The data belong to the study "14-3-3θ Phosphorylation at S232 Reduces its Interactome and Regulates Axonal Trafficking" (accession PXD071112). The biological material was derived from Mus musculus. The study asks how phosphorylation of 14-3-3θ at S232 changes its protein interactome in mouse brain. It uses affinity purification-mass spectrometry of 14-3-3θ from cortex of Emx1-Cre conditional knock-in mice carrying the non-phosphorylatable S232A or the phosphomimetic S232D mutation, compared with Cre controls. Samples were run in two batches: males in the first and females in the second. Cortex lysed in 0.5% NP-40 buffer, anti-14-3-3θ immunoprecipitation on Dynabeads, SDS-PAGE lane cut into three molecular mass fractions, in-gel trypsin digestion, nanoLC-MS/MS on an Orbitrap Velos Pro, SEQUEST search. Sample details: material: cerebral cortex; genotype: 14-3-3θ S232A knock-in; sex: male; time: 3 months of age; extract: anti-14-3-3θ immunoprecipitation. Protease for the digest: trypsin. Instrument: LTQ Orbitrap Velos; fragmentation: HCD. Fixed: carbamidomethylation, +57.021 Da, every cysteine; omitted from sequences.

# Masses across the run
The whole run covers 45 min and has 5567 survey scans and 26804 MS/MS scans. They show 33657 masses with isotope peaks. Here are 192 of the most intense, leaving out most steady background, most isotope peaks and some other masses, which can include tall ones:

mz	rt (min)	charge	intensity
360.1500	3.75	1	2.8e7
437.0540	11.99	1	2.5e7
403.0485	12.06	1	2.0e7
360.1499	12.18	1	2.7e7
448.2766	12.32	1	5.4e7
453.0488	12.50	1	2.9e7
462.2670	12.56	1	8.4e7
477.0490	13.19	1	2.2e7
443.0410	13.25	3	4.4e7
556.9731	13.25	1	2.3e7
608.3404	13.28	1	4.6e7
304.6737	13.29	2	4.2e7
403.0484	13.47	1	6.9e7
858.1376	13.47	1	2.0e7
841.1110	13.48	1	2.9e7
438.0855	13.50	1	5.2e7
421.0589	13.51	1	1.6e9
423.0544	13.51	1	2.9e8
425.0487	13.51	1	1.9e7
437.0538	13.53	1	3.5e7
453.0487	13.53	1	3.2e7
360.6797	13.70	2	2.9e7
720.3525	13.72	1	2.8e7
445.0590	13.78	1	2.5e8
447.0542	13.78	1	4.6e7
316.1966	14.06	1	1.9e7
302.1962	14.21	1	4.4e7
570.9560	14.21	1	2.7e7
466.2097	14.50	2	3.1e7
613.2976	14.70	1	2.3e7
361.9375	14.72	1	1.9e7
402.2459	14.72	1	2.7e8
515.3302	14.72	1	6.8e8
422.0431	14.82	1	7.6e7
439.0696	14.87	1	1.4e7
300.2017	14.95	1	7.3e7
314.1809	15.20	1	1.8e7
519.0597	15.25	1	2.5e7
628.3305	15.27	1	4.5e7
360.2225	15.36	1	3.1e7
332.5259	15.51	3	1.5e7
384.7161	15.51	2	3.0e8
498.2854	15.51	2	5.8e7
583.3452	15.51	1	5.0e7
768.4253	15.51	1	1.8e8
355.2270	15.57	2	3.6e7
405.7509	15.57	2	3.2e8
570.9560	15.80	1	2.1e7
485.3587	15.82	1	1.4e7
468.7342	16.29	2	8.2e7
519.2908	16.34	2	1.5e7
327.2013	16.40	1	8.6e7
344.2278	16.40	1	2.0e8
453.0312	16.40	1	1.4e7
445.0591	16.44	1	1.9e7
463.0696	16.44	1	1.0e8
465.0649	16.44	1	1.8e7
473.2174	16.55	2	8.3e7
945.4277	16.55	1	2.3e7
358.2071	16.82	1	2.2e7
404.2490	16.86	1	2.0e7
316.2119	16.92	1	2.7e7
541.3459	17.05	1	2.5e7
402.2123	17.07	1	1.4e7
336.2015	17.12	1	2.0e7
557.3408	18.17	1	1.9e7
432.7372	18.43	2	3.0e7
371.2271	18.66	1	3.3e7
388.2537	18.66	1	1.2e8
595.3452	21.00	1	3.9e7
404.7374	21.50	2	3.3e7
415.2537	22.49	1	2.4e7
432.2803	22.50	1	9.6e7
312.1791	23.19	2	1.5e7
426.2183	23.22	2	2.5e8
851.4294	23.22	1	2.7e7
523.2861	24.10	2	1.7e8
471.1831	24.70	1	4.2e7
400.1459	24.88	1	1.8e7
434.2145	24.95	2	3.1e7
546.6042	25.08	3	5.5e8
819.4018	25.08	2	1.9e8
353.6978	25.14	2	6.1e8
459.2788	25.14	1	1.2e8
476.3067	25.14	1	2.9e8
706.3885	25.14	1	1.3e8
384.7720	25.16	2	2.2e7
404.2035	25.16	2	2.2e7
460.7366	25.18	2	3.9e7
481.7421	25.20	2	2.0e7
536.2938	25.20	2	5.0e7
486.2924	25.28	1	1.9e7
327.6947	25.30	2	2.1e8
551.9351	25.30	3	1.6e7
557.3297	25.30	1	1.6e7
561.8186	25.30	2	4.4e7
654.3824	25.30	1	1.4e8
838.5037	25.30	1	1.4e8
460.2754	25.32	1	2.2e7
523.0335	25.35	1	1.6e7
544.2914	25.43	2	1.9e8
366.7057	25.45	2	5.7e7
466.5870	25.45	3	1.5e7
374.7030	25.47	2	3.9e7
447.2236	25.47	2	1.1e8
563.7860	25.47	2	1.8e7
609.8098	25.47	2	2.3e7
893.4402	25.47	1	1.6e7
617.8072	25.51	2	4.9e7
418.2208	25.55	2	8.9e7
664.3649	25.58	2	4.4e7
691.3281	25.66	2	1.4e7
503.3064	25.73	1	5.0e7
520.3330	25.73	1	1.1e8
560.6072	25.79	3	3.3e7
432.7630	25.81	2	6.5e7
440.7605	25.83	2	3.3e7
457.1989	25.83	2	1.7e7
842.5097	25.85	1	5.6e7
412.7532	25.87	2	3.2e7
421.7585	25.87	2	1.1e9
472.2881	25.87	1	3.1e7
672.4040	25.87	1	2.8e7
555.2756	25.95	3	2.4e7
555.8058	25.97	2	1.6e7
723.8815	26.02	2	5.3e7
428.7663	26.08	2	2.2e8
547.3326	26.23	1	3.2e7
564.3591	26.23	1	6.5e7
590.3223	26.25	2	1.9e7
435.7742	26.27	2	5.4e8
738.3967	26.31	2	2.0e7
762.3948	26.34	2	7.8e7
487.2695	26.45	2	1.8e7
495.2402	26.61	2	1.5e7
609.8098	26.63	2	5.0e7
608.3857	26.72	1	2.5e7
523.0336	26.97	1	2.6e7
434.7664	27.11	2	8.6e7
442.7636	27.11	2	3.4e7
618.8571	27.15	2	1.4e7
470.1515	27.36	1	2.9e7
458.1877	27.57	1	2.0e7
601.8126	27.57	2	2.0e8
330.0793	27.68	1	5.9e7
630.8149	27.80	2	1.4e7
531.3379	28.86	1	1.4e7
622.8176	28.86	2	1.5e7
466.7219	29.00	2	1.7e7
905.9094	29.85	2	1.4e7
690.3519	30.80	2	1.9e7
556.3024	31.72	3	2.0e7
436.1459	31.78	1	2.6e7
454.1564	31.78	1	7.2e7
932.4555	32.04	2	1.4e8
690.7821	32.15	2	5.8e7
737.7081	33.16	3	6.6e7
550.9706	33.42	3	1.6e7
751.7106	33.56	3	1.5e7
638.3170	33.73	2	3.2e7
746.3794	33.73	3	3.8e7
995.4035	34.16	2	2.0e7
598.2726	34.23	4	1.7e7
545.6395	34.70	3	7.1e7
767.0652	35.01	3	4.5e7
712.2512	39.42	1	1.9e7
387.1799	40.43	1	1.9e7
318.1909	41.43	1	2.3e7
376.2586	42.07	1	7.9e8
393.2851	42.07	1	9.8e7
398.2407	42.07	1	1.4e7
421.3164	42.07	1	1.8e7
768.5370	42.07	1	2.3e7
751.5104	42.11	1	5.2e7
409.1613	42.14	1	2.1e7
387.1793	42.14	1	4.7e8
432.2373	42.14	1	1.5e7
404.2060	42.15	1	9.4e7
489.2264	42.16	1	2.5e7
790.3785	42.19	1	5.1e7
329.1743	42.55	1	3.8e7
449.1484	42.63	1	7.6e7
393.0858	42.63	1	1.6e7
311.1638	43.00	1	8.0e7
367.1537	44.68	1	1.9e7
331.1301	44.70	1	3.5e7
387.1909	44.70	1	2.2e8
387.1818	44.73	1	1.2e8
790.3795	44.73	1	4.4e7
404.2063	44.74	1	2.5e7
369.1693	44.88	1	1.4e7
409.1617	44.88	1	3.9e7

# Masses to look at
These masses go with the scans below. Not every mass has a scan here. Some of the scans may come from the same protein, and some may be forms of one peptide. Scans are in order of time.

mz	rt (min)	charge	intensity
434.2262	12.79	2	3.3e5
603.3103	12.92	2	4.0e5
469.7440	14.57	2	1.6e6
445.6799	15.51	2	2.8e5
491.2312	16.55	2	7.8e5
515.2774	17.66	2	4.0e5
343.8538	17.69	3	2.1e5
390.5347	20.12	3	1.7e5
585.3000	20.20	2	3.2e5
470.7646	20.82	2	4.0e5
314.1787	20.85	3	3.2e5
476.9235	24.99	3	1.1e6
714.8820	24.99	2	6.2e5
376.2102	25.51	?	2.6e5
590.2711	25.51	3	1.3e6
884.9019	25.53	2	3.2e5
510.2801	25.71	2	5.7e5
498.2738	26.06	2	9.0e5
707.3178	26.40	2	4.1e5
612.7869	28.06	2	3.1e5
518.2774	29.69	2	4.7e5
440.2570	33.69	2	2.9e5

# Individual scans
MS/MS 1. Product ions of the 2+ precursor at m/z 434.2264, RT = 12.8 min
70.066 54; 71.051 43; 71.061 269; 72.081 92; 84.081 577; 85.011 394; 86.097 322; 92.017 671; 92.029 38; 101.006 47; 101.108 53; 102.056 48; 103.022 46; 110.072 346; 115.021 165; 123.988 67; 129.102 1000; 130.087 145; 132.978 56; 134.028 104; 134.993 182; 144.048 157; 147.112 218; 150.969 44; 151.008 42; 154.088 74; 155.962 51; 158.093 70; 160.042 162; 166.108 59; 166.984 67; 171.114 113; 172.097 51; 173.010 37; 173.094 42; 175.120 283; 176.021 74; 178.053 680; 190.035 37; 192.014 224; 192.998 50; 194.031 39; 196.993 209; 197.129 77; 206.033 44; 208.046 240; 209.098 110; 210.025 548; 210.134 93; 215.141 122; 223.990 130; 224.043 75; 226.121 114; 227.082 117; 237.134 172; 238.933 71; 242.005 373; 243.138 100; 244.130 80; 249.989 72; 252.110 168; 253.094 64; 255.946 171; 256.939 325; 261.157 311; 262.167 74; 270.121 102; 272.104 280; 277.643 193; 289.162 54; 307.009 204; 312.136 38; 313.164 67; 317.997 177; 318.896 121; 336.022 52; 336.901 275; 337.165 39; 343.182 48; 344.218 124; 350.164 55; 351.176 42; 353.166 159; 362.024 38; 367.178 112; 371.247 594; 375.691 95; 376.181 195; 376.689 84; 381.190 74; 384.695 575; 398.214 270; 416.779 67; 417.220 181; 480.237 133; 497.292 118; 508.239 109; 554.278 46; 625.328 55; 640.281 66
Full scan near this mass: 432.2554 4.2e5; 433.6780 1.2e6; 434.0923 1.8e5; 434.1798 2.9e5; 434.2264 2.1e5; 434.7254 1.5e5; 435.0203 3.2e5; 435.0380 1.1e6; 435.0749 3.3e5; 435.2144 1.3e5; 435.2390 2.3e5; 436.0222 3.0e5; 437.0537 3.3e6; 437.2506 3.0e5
Peptide: LEAHQNR [90%]
Protein: HECT-type E3 ubiquitin transferase (Herc1, E9PZP8)
Peaks accounted for: 110.072 imm. H, 86.097 imm. L/I, 175.120 y1, 277.643 y4++, 417.220 y3, 215.141 a2, 226.121 b4++, 243.138 b2, 158.093 y1-NH3, 313.164 y5++, 625.328 y5, 289.162 y2, 102.056 imm. E, 554.278 y4

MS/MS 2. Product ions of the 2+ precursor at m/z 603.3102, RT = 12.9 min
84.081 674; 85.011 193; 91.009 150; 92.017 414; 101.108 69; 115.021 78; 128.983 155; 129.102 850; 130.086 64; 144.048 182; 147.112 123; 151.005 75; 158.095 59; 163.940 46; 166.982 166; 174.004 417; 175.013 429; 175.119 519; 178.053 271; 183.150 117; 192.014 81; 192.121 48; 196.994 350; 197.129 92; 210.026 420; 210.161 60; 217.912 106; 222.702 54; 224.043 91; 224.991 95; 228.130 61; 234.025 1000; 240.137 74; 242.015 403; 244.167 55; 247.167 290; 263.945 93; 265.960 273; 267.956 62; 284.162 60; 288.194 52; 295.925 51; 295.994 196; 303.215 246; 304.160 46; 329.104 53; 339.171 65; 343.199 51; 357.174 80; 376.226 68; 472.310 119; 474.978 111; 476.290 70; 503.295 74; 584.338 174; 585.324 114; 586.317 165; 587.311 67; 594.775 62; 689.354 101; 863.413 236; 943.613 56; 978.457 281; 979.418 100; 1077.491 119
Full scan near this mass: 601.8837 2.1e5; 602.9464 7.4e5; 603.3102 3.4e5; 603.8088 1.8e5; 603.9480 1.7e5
Peptide: KVDSSGEAEKR [99%]
Protein: HECT-type E3 ubiquitin transferase (Herc1, E9PZP8)
Peaks accounted for: 84.081 imm. K-NH3, 175.119 y1, 978.457 y9, 303.215 y2, 863.413 y8, 1077.491 y10, 689.354 y6, 503.295 y4, 101.108 a1, 210.161 b2-H2O, 158.095 y1-NH3, 343.199 b3

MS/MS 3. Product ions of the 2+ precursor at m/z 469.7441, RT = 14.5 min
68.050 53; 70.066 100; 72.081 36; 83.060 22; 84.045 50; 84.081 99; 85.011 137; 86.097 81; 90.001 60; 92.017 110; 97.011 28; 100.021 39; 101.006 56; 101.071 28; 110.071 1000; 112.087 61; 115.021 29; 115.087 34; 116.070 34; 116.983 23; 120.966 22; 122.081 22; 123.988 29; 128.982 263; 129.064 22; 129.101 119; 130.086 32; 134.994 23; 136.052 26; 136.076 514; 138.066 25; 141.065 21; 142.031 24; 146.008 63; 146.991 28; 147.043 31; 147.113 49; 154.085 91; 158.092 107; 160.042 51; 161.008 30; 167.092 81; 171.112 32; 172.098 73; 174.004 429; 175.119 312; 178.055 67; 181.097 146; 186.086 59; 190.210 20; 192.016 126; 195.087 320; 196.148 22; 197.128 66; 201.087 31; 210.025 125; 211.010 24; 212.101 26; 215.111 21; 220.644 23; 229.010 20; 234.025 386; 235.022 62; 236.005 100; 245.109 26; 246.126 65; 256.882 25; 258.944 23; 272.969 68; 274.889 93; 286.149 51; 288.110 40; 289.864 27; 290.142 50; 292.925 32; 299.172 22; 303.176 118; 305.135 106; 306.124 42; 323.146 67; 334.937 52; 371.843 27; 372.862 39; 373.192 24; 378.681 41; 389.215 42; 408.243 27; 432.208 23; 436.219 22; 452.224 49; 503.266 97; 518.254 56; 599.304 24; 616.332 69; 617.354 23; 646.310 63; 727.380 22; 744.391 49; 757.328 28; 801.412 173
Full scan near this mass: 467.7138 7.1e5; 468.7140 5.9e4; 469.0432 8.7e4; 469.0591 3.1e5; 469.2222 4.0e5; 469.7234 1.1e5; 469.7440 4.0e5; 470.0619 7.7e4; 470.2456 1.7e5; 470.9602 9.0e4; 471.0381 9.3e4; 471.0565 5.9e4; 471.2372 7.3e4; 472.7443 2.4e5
Peptide: HGQLAEAGR [99%]
Protein: HECT-type E3 ubiquitin transferase (Herc1, E9PZP8)
Peaks accounted for: 110.071 imm. H, 195.087 b2, 175.119 y1, 801.412 y8, 303.176 y3, 158.092 y1-NH3, 305.135 b3-H2O, 503.266 y5, 86.097 imm. L/I, 167.092 a2, 616.332 y6, 323.146 b3, 112.087 imm. R-NH3, 286.149 y3-NH3, 84.045 imm. E-H2O, 744.391 y7, 306.124 b3-NH3, 101.071 imm. Q, 599.304 y6-NH3, 432.208 y4, 436.219 b4, 299.172 internal GQL, 727.380 y7-NH3, 215.111 y2-NH3

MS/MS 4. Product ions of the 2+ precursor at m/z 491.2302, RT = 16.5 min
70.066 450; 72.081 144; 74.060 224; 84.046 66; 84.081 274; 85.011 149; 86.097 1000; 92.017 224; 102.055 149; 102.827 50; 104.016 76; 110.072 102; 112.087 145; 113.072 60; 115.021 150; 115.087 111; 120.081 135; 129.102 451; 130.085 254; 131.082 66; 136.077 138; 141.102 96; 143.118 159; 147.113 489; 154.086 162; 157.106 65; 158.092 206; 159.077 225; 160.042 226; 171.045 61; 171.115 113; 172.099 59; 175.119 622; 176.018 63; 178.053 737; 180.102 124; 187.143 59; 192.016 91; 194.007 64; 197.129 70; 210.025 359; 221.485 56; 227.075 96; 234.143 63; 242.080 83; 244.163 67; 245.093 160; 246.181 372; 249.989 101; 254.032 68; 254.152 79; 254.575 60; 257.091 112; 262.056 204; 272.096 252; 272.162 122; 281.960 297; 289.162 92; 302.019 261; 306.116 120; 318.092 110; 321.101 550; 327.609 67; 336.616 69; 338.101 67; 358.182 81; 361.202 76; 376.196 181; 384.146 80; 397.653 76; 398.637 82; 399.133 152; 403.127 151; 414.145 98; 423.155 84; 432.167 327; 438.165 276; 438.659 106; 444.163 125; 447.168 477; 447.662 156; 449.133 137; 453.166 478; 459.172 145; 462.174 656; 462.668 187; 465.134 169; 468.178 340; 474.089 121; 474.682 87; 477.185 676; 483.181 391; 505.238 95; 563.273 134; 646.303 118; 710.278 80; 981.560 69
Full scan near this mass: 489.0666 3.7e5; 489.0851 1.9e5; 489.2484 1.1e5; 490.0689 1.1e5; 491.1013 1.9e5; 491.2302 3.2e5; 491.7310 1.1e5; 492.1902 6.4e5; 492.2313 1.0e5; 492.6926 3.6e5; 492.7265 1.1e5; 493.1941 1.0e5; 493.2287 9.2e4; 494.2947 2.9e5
Peptide: TGLM(ox)SDDVK [99%]
Protein: HECT-type E3 ubiquitin transferase (Herc1, E9PZP8)
Peaks accounted for: 86.097 imm. L/I, 147.113 y1, 129.102 y1-H2O, 246.181 y2, 84.081 imm. K-NH3, 130.085 y1-NH3, 159.077 b2, 74.060 a1, 72.081 imm. V, 563.273 y5, 272.162 b3, 646.303 y6-CH4SO, 254.152 b3-H2O, 361.202 y3, 244.163 a3, 131.082 a2

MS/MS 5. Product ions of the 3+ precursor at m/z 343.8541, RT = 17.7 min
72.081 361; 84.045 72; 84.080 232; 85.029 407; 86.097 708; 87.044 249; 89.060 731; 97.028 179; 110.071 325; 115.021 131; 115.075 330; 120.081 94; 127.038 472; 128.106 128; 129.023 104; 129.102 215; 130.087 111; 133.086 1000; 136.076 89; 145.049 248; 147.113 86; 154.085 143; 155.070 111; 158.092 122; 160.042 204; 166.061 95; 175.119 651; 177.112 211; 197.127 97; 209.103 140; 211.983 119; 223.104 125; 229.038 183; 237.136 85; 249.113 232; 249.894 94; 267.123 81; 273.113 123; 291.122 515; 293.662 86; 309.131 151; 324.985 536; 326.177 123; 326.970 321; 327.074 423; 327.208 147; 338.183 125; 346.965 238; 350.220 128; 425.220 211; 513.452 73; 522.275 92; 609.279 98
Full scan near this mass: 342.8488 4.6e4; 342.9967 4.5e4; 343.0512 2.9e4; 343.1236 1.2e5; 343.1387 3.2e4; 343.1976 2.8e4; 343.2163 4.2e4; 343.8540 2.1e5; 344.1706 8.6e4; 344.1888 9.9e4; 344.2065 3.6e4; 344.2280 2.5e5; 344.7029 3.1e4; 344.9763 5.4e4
Peptide: LVHASPSYR [99%]
Protein: HECT-type E3 ubiquitin transferase (Herc1, E9PZP8)
Peaks accounted for: 86.097 imm. L/I, 175.119 y1, 72.081 imm. V, 110.071 imm. H, 425.220 y3, 350.220 b3, 338.183 y2, 158.092 y1-NH3, 609.279 y5, 522.275 y4, 136.076 imm. Y

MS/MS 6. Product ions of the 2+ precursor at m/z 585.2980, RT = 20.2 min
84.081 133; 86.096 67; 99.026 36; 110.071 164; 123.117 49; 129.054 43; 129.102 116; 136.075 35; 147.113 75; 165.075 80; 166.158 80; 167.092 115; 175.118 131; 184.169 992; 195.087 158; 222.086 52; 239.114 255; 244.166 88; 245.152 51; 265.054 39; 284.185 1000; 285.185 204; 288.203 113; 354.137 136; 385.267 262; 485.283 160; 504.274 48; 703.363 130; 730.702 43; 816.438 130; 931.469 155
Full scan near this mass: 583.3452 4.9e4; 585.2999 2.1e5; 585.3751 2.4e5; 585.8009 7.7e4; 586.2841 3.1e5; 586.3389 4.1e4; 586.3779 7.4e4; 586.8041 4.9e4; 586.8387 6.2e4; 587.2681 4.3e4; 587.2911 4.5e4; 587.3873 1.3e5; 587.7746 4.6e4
Peptide: THDIAQSEIR [99%]
Protein: HECT-type E3 ubiquitin transferase (Herc1, E9PZP8)
Peaks accounted for: 239.114 b2, 110.071 imm. H, 931.469 y8, 354.137 b3, 175.118 y1, 816.438 y7, 703.363 y6, 288.203 y2, 86.096 imm. L/I, 504.274 y4

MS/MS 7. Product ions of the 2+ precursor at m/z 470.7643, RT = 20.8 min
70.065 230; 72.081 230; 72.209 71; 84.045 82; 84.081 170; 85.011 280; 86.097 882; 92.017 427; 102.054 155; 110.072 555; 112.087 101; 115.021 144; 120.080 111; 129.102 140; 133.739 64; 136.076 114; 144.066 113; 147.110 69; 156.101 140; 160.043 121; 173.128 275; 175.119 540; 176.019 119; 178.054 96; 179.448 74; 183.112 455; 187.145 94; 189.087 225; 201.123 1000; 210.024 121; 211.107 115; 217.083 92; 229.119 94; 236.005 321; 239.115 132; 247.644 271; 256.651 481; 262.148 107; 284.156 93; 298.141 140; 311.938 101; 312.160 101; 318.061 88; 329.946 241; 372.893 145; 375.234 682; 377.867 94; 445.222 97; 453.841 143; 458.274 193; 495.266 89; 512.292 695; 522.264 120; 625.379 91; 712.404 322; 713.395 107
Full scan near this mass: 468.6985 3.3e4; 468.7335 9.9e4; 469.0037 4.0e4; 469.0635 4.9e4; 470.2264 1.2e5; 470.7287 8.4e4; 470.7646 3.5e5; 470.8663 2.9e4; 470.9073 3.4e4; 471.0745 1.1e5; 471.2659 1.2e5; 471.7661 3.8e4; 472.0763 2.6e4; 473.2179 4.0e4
Peptide: EVSIHTVR [99%]
Protein: HECT-type E3 ubiquitin transferase (Herc1, E9PZP8)
Peaks accounted for: 201.123 a2, 86.097 imm. L/I, 512.292 y4, 375.234 y3, 110.072 imm. H, 175.119 y1, 256.651 y4++, 712.404 y6, 247.644 y4-H2O++, 72.081 imm. V, 102.054 a1, 298.141 b3-H2O, 239.115 internal HT, 211.107 b2-H2O, 713.395 y6 isotope, 112.087 imm. R-NH3, 229.119 b2, 625.379 y5, 495.266 y4-NH3, 84.045 imm. E-H2O

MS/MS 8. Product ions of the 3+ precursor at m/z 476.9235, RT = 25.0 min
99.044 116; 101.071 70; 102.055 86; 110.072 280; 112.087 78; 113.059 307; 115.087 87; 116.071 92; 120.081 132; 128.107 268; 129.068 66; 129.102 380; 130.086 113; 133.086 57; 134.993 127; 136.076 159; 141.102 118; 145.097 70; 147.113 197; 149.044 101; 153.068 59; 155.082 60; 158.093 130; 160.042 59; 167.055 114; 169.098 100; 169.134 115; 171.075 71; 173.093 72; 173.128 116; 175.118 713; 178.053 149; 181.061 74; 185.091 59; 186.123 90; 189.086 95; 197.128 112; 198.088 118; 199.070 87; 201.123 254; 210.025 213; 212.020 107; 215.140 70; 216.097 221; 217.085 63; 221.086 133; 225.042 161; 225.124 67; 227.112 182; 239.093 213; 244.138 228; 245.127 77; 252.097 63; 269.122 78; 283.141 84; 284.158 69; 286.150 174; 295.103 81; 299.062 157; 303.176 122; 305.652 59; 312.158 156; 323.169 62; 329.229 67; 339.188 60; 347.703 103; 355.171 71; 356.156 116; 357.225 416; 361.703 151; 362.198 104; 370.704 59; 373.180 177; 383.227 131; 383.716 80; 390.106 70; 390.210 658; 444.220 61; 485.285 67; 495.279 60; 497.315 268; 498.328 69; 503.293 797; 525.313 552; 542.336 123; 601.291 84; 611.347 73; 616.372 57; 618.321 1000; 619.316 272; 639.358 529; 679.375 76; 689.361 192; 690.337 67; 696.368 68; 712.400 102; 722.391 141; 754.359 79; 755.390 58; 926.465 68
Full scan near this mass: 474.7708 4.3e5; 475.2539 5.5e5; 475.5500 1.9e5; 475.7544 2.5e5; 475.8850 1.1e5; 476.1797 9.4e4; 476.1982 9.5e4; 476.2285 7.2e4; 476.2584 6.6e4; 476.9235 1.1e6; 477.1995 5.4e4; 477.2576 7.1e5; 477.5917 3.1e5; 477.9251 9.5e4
Peptide: SRLPANTADISQR [99%]
Protein: HECT-type E3 ubiquitin transferase (Herc1, E9PZP8)
Peaks accounted for: 618.321 y5, 503.293 y4, 175.118 y1, 390.210 y3, 525.313 b5, 639.358 b6, 357.225 b3, 619.316 b12-NH3++, 497.315 a5, 201.123 internal IS, 244.138 b2, 216.097 internal NT, 689.361 y6, 227.112 b2-NH3, 373.180 y3-NH3, 286.150 y2-NH3, 361.703 b7-H2O++, 722.391 b7-H2O, 158.093 y1-NH3, 303.176 y2, 141.102 internal PA-CO, 198.088 internal NT-H2O, 173.128 internal IS-CO, 362.198 b7-NH3++, 169.098 internal PA, 283.141 internal PAN, 601.291 y5-NH3, 112.087 imm. R-NH3, 173.093 internal TA, 145.097 internal TA-CO, 101.071 imm. Q, 498.328 a5 isotope, 926.465 b9, 329.229 a3, 485.285 y4-H2O, 444.220 y8-NH3++, 155.082 internal TA-H2O, 370.704 b7++

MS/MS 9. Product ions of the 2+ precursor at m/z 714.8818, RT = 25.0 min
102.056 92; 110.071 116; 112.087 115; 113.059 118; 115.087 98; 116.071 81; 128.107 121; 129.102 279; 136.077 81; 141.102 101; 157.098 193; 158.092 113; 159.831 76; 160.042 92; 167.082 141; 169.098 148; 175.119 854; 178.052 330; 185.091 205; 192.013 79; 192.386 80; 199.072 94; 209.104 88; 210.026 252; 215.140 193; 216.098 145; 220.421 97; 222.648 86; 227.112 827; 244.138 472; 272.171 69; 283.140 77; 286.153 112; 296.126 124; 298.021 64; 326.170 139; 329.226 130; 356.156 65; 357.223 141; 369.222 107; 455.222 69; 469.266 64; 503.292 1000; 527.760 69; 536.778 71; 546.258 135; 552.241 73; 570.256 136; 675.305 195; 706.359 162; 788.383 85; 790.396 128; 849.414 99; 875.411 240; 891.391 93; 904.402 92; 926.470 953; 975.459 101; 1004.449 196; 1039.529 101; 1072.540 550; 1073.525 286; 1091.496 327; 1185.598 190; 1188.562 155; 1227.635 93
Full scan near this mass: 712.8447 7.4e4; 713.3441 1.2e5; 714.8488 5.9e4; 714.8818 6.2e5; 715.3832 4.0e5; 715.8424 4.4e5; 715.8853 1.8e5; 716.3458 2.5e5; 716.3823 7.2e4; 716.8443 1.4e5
Same neutral mass as scan 8, in a different charge state and at about the same time. Shared peaks include scan 8's b2, b3, b9, y1 and y4.
Peptide: SRLPANTADISQR [99%]
Protein: HECT-type E3 ubiquitin transferase (Herc1, E9PZP8)
Peaks accounted for: 503.292 y4, 926.470 b9, 175.119 y1, 227.112 b2-NH3, 1072.540 y10, 244.138 b2, 1073.525 y10 isotope, 1185.598 y11, 706.359 precursor-NH3++, 169.098 internal PA, 216.098 internal NT, 357.223 b3, 570.256 internal PANTAD, 329.226 a3, 790.396 y7, 112.087 imm. R-NH3, 158.092 y1-NH3, 286.153 y2-NH3, 975.459 y9, 141.102 internal PA-CO, 1039.529 b10, 283.140 internal PAN, 536.778 y10++, 455.222 b9-NH3++, 527.760 y10-H2O++

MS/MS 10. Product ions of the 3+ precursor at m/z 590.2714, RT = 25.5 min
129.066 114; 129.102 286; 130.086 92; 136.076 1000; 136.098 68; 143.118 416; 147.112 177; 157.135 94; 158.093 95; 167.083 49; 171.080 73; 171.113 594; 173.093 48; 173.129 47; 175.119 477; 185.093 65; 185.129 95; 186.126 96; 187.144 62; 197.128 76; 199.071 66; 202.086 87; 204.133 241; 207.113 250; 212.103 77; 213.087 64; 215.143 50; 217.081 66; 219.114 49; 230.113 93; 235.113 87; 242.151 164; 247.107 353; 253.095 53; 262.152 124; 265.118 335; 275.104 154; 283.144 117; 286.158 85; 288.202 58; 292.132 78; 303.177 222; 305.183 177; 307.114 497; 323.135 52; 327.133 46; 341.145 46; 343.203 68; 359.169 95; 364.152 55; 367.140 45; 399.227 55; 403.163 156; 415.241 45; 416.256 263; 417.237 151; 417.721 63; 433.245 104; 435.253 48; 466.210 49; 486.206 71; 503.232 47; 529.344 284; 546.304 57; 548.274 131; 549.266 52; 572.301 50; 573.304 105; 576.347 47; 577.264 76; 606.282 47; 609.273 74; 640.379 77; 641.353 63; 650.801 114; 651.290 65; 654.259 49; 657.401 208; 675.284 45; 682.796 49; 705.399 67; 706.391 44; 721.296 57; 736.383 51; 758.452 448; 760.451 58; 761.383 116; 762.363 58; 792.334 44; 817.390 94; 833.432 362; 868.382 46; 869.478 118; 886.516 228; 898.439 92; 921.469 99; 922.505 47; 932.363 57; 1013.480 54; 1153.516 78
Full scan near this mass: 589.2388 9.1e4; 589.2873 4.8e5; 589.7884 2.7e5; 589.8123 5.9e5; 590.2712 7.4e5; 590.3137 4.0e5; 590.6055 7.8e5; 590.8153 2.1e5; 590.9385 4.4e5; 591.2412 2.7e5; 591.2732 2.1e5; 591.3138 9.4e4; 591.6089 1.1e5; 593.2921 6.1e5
Peptide: VAAYFGM(ox)DHNVDQTGK [99%]
Protein: R3H domain-containing protein 2 (R3hdm2, Q80TM6)
Peaks accounted for: 136.076 imm. Y, 171.113 b2, 143.118 a2, 129.102 y1-H2O, 204.133 y2, 147.112 y1, 305.183 y3, 242.151 b3, 548.274 y5, 761.383 y7, 650.801 y12-CH4SO++, 433.245 y4, 186.126 y2-H2O, 898.439 y8, 130.086 y1-NH3, 1153.516 y11-CH4SO, 577.264 y11-CH4SO++, 609.273 y11++, 1013.480 y9, 466.210 internal DHNV, 682.796 y12++, 415.241 y4-H2O, 367.140 internal DHN

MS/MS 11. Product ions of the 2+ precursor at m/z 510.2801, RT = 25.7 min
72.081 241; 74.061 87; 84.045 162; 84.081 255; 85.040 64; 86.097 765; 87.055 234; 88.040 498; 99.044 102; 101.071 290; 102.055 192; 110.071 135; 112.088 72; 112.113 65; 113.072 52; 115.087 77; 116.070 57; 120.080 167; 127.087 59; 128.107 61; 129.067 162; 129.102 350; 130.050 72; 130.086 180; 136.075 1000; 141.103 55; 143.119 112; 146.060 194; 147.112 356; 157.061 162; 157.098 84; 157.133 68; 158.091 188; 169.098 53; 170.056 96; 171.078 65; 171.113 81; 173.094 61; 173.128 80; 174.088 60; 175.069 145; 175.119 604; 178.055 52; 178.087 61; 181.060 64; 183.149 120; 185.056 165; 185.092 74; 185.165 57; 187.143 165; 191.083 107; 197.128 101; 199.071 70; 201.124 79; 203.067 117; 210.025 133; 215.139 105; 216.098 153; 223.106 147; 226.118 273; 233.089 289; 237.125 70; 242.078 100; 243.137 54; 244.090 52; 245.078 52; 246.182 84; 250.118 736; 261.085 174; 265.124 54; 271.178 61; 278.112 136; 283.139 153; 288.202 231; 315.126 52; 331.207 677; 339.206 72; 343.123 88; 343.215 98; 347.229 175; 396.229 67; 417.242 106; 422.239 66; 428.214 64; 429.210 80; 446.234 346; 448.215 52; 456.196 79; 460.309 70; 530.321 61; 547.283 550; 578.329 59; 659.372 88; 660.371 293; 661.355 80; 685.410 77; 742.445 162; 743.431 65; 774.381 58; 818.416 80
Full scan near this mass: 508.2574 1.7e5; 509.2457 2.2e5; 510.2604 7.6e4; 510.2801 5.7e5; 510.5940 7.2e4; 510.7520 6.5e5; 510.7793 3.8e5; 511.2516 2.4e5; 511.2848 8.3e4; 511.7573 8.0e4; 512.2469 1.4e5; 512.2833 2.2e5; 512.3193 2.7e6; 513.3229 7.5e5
Peptide: NYGPQITVK [99%]
Protein: HECT-type E3 ubiquitin transferase (Herc1, E9PZP8)
Peaks accounted for: 136.075 imm. Y, 86.097 imm. L/I, 250.118 a2, 147.112 y1, 129.102 y1-H2O, 101.071 imm. Q, 84.081 imm. K-NH3, 72.081 imm. V, 87.055 a1, 130.086 y1-NH3, 347.229 y3, 261.085 b2-NH3, 84.045 imm. Q-NH3, 742.445 y7, 283.139 internal GPQ, 278.112 b2, 343.215 y6++, 74.061 imm. T, 246.182 y2, 339.206 internal PQI, 460.309 y4, 396.229 internal GPQI, 774.381 b7

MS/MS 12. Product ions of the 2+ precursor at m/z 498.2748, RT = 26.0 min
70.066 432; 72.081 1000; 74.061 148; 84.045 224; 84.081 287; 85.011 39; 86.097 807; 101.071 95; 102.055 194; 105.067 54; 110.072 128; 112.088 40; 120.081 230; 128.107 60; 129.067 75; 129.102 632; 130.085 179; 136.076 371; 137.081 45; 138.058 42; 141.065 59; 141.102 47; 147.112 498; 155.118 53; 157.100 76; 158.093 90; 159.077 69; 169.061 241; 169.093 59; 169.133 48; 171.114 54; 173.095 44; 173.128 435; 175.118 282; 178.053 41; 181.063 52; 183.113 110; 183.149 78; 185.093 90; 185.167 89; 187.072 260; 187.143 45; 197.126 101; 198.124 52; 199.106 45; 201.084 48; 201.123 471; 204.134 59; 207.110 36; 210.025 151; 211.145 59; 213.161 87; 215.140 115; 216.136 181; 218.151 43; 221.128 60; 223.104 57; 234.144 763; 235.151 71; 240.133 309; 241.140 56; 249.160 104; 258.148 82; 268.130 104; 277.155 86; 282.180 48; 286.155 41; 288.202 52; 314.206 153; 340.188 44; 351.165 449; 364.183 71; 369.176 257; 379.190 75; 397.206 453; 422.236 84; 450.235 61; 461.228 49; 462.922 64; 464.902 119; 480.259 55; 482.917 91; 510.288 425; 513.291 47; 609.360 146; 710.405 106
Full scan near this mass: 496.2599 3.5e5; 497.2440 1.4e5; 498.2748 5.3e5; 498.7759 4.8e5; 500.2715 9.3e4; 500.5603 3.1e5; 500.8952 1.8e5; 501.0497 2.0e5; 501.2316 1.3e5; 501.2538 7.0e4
Peptide: EGVTVLYSK [99%]
Protein: HECT-type E3 ubiquitin transferase (Herc1, E9PZP8)
Peaks accounted for: 72.081 imm. V, 86.097 imm. L/I, 234.144 y2, 129.102 y1-H2O, 147.112 y1, 201.123 internal VT, 397.206 y3, 173.128 internal VT-CO, 510.288 y4, 136.076 imm. Y, 84.081 imm. K-NH3, 187.072 b2, 369.176 b4-H2O, 169.061 b2-H2O, 84.045 imm. E-H2O, 102.055 a1, 216.136 y2-H2O, 130.085 y1-NH3, 314.206 internal TVL, 74.061 imm. T, 609.360 y5, 183.113 internal VT-H2O, 710.405 y6, 268.130 b3-H2O, 249.160 internal LY-CO, 185.167 internal VL-CO, 213.161 internal VL, 277.155 internal LY, 258.148 a3, 157.100 internal GV, 379.190 y3-H2O, 364.183 internal LYS, 235.151 y2 isotope, 159.077 a2, 137.081 imm. Y isotope

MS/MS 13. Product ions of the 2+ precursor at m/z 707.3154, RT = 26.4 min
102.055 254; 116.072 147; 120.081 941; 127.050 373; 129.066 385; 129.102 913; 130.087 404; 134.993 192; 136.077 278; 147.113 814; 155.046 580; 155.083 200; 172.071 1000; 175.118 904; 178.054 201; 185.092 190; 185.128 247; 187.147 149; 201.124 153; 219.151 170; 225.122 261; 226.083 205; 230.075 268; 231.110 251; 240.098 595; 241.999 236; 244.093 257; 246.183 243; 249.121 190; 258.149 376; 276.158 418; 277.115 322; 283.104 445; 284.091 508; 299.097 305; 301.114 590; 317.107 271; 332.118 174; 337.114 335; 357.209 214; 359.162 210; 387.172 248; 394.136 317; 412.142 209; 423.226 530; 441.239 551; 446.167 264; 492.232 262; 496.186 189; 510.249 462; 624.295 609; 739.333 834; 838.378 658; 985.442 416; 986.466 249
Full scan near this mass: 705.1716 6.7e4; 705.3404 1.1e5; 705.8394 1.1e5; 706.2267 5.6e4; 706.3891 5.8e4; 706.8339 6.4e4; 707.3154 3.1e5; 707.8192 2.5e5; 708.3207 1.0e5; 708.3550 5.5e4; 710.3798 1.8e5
Peptide: GNEQFVDNSFEK [99%]
Protein: Centriolar coiled-coil protein of 110 kDa (Ccp110, Q7TSH4)
Peaks accounted for: 172.071 b2, 120.081 imm. F, 129.102 y1-H2O, 739.333 y6, 147.113 y1, 838.378 y7, 624.295 y5, 301.114 b3, 155.046 b2-NH3, 423.226 y3, 284.091 b3-NH3, 510.249 y4, 283.104 b3-H2O, 276.158 y2, 985.442 y8, 130.087 y1-NH3, 258.149 y2-H2O, 277.115 internal FE, 299.097 internal DNS-H2O, 317.107 internal DNS, 230.075 internal DN, 492.232 y4-H2O, 244.093 internal NE, 102.055 imm. E, 412.142 b4-NH3, 226.083 internal NE-H2O, 249.121 internal FE-CO

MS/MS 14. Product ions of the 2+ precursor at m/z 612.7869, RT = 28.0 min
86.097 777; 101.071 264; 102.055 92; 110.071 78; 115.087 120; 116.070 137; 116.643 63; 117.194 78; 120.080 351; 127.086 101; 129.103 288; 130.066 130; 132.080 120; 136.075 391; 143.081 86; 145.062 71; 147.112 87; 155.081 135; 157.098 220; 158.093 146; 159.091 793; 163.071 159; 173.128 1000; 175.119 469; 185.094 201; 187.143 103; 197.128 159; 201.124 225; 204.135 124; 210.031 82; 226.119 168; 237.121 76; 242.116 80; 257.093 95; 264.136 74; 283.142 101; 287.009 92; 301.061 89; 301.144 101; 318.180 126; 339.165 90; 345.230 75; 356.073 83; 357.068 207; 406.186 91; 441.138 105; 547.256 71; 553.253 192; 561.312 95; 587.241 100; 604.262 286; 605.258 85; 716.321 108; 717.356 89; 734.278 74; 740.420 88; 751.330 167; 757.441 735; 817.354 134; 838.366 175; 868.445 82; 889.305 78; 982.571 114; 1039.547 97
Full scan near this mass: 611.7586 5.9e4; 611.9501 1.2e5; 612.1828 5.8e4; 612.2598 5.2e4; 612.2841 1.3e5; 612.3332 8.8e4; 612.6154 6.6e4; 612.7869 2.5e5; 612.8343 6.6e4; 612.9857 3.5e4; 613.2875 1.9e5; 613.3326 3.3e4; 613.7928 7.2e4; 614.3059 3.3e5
Peptide: TVWSFGGGDNGK [99%]
Protein: HECT-type E3 ubiquitin transferase (Herc1, E9PZP8)
Peaks accounted for: 173.128 a2, 159.091 imm. W, 120.080 imm. F, 129.103 y1-H2O, 604.262 y7, 201.124 b2, 553.253 y11-H2O++, 838.366 y9, 751.330 y8, 318.180 y3, 204.135 y2, 301.144 y3-NH3, 587.241 y7-NH3, 717.356 b7-H2O, 147.112 y1, 605.258 y7 isotope, 547.256 y6
Probable second peptide in the scan: SPGPQPVLCLR, charge 2, m/z 612.33; its peaks: 175.119 y1, 185.094 b2, 242.116 b3, 339.165 b4, 561.312 y4, 757.441 y6

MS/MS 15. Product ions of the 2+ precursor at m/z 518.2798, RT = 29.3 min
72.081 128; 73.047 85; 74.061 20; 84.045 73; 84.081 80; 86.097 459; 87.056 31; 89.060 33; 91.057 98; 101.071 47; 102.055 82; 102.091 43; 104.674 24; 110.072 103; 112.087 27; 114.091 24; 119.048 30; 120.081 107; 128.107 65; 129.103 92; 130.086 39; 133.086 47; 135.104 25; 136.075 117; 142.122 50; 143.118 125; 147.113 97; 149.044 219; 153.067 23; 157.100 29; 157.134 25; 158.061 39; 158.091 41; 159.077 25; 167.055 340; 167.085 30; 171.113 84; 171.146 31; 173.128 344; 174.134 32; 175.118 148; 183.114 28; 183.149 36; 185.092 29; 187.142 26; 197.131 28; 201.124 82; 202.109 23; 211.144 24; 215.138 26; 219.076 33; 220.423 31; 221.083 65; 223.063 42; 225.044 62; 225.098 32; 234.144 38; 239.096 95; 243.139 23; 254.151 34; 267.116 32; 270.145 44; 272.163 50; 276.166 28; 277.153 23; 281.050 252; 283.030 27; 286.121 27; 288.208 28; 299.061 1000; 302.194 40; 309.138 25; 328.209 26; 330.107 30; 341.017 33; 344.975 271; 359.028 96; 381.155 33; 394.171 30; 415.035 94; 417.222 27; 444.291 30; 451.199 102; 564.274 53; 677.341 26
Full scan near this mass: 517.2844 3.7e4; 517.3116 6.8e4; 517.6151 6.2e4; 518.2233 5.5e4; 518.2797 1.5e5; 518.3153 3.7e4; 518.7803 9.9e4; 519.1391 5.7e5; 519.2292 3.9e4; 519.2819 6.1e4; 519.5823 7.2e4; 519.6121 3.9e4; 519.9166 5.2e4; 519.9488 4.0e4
Peptide: SLSALLGCSK [99%]
Protein: HECT-type E3 ubiquitin transferase (Herc1, E9PZP8)
Peaks accounted for: 86.097 imm. L/I, 173.128 a2, 451.199 y4, 147.113 y1, 129.103 y1-H2O, 201.124 b2, 84.081 imm. K-NH3, 564.274 y5, 270.145 b3-H2O, 130.086 y1-NH3, 234.144 y2, 174.134 a2 isotope, 394.171 y3, 183.114 b2-H2O, 677.341 y6

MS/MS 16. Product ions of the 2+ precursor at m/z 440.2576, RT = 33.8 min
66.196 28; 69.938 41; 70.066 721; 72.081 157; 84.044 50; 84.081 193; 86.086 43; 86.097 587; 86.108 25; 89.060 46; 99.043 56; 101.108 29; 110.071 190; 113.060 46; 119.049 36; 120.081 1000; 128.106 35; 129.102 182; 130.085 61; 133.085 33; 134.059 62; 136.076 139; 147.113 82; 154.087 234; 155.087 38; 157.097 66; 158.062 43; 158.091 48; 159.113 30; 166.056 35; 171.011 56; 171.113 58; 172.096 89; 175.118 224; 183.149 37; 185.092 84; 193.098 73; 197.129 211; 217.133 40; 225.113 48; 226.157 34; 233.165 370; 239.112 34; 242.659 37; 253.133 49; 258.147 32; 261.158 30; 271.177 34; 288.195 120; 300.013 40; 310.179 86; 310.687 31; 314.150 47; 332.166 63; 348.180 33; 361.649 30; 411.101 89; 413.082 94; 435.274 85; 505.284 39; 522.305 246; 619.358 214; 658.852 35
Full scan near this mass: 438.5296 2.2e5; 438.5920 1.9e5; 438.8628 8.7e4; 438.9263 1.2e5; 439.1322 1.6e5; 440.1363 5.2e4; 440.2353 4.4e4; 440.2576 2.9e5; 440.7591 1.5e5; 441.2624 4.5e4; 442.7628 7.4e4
Peptide: FLPSFLR [99%]
Protein: HECT-type E3 ubiquitin transferase (Herc1, E9PZP8)
Peaks accounted for: 120.081 imm. F, 70.066 imm. P, 86.097 imm. L/I, 233.165 a2, 522.305 y4, 175.118 y1, 619.358 y5, 288.195 y2, 310.179 y5++, 435.274 y3, 185.092 internal PS, 157.097 internal PS-CO, 253.133 y4-NH3++, 158.091 y1-NH3, 505.284 y4-NH3, 271.177 y2-NH3, 261.158 b2

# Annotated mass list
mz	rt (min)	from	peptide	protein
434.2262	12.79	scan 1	LEAHQNR	Herc1
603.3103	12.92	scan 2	KVDSSGEAEKR	Herc1
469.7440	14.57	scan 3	HGQLAEAGR	Herc1
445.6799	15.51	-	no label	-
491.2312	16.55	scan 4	TGLM(ox)SDDVK	Herc1
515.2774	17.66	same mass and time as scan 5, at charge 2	LVHASPSYR	Herc1
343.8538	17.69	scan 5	LVHASPSYR	Herc1
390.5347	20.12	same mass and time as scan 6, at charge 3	THDIAQSEIR	Herc1
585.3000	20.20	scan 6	THDIAQSEIR	Herc1
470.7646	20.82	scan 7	EVSIHTVR	Herc1
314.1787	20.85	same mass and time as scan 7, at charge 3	EVSIHTVR	Herc1
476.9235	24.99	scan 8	SRLPANTADISQR	Herc1
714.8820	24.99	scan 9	SRLPANTADISQR	Herc1
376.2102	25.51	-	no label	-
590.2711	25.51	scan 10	VAAYFGM(ox)DHNVDQTGK	R3hdm2
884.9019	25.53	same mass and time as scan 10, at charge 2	VAAYFGM(ox)DHNVDQTGK	R3hdm2
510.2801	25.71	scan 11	NYGPQITVK	Herc1
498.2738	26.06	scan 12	EGVTVLYSK	Herc1
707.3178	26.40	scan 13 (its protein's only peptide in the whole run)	GNEQFVDNSFEK	Ccp110 (rests on one peptide)
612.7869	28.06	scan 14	TVWSFGGGDNGK	Herc1
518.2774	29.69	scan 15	SLSALLGCSK	Herc1
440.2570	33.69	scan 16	FLPSFLR	Herc1

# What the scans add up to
- Scans 1, 2, 3, 4, 5, 6, 7, 8, 9, 11, 12, 14, 15 and 16: 13 peptides of HECT-type E3 ubiquitin transferase (Herc1, E9PZP8). These scans cover residues 32-40, 582-593, 1498-1506, 1876-1886, 2440-2448, 2493-2502, 2516-2525, 3310-3316, 3422-3428, 4005-4013, 4389-4396, 4467-4475 and 4778-4790 of its 4859 residues.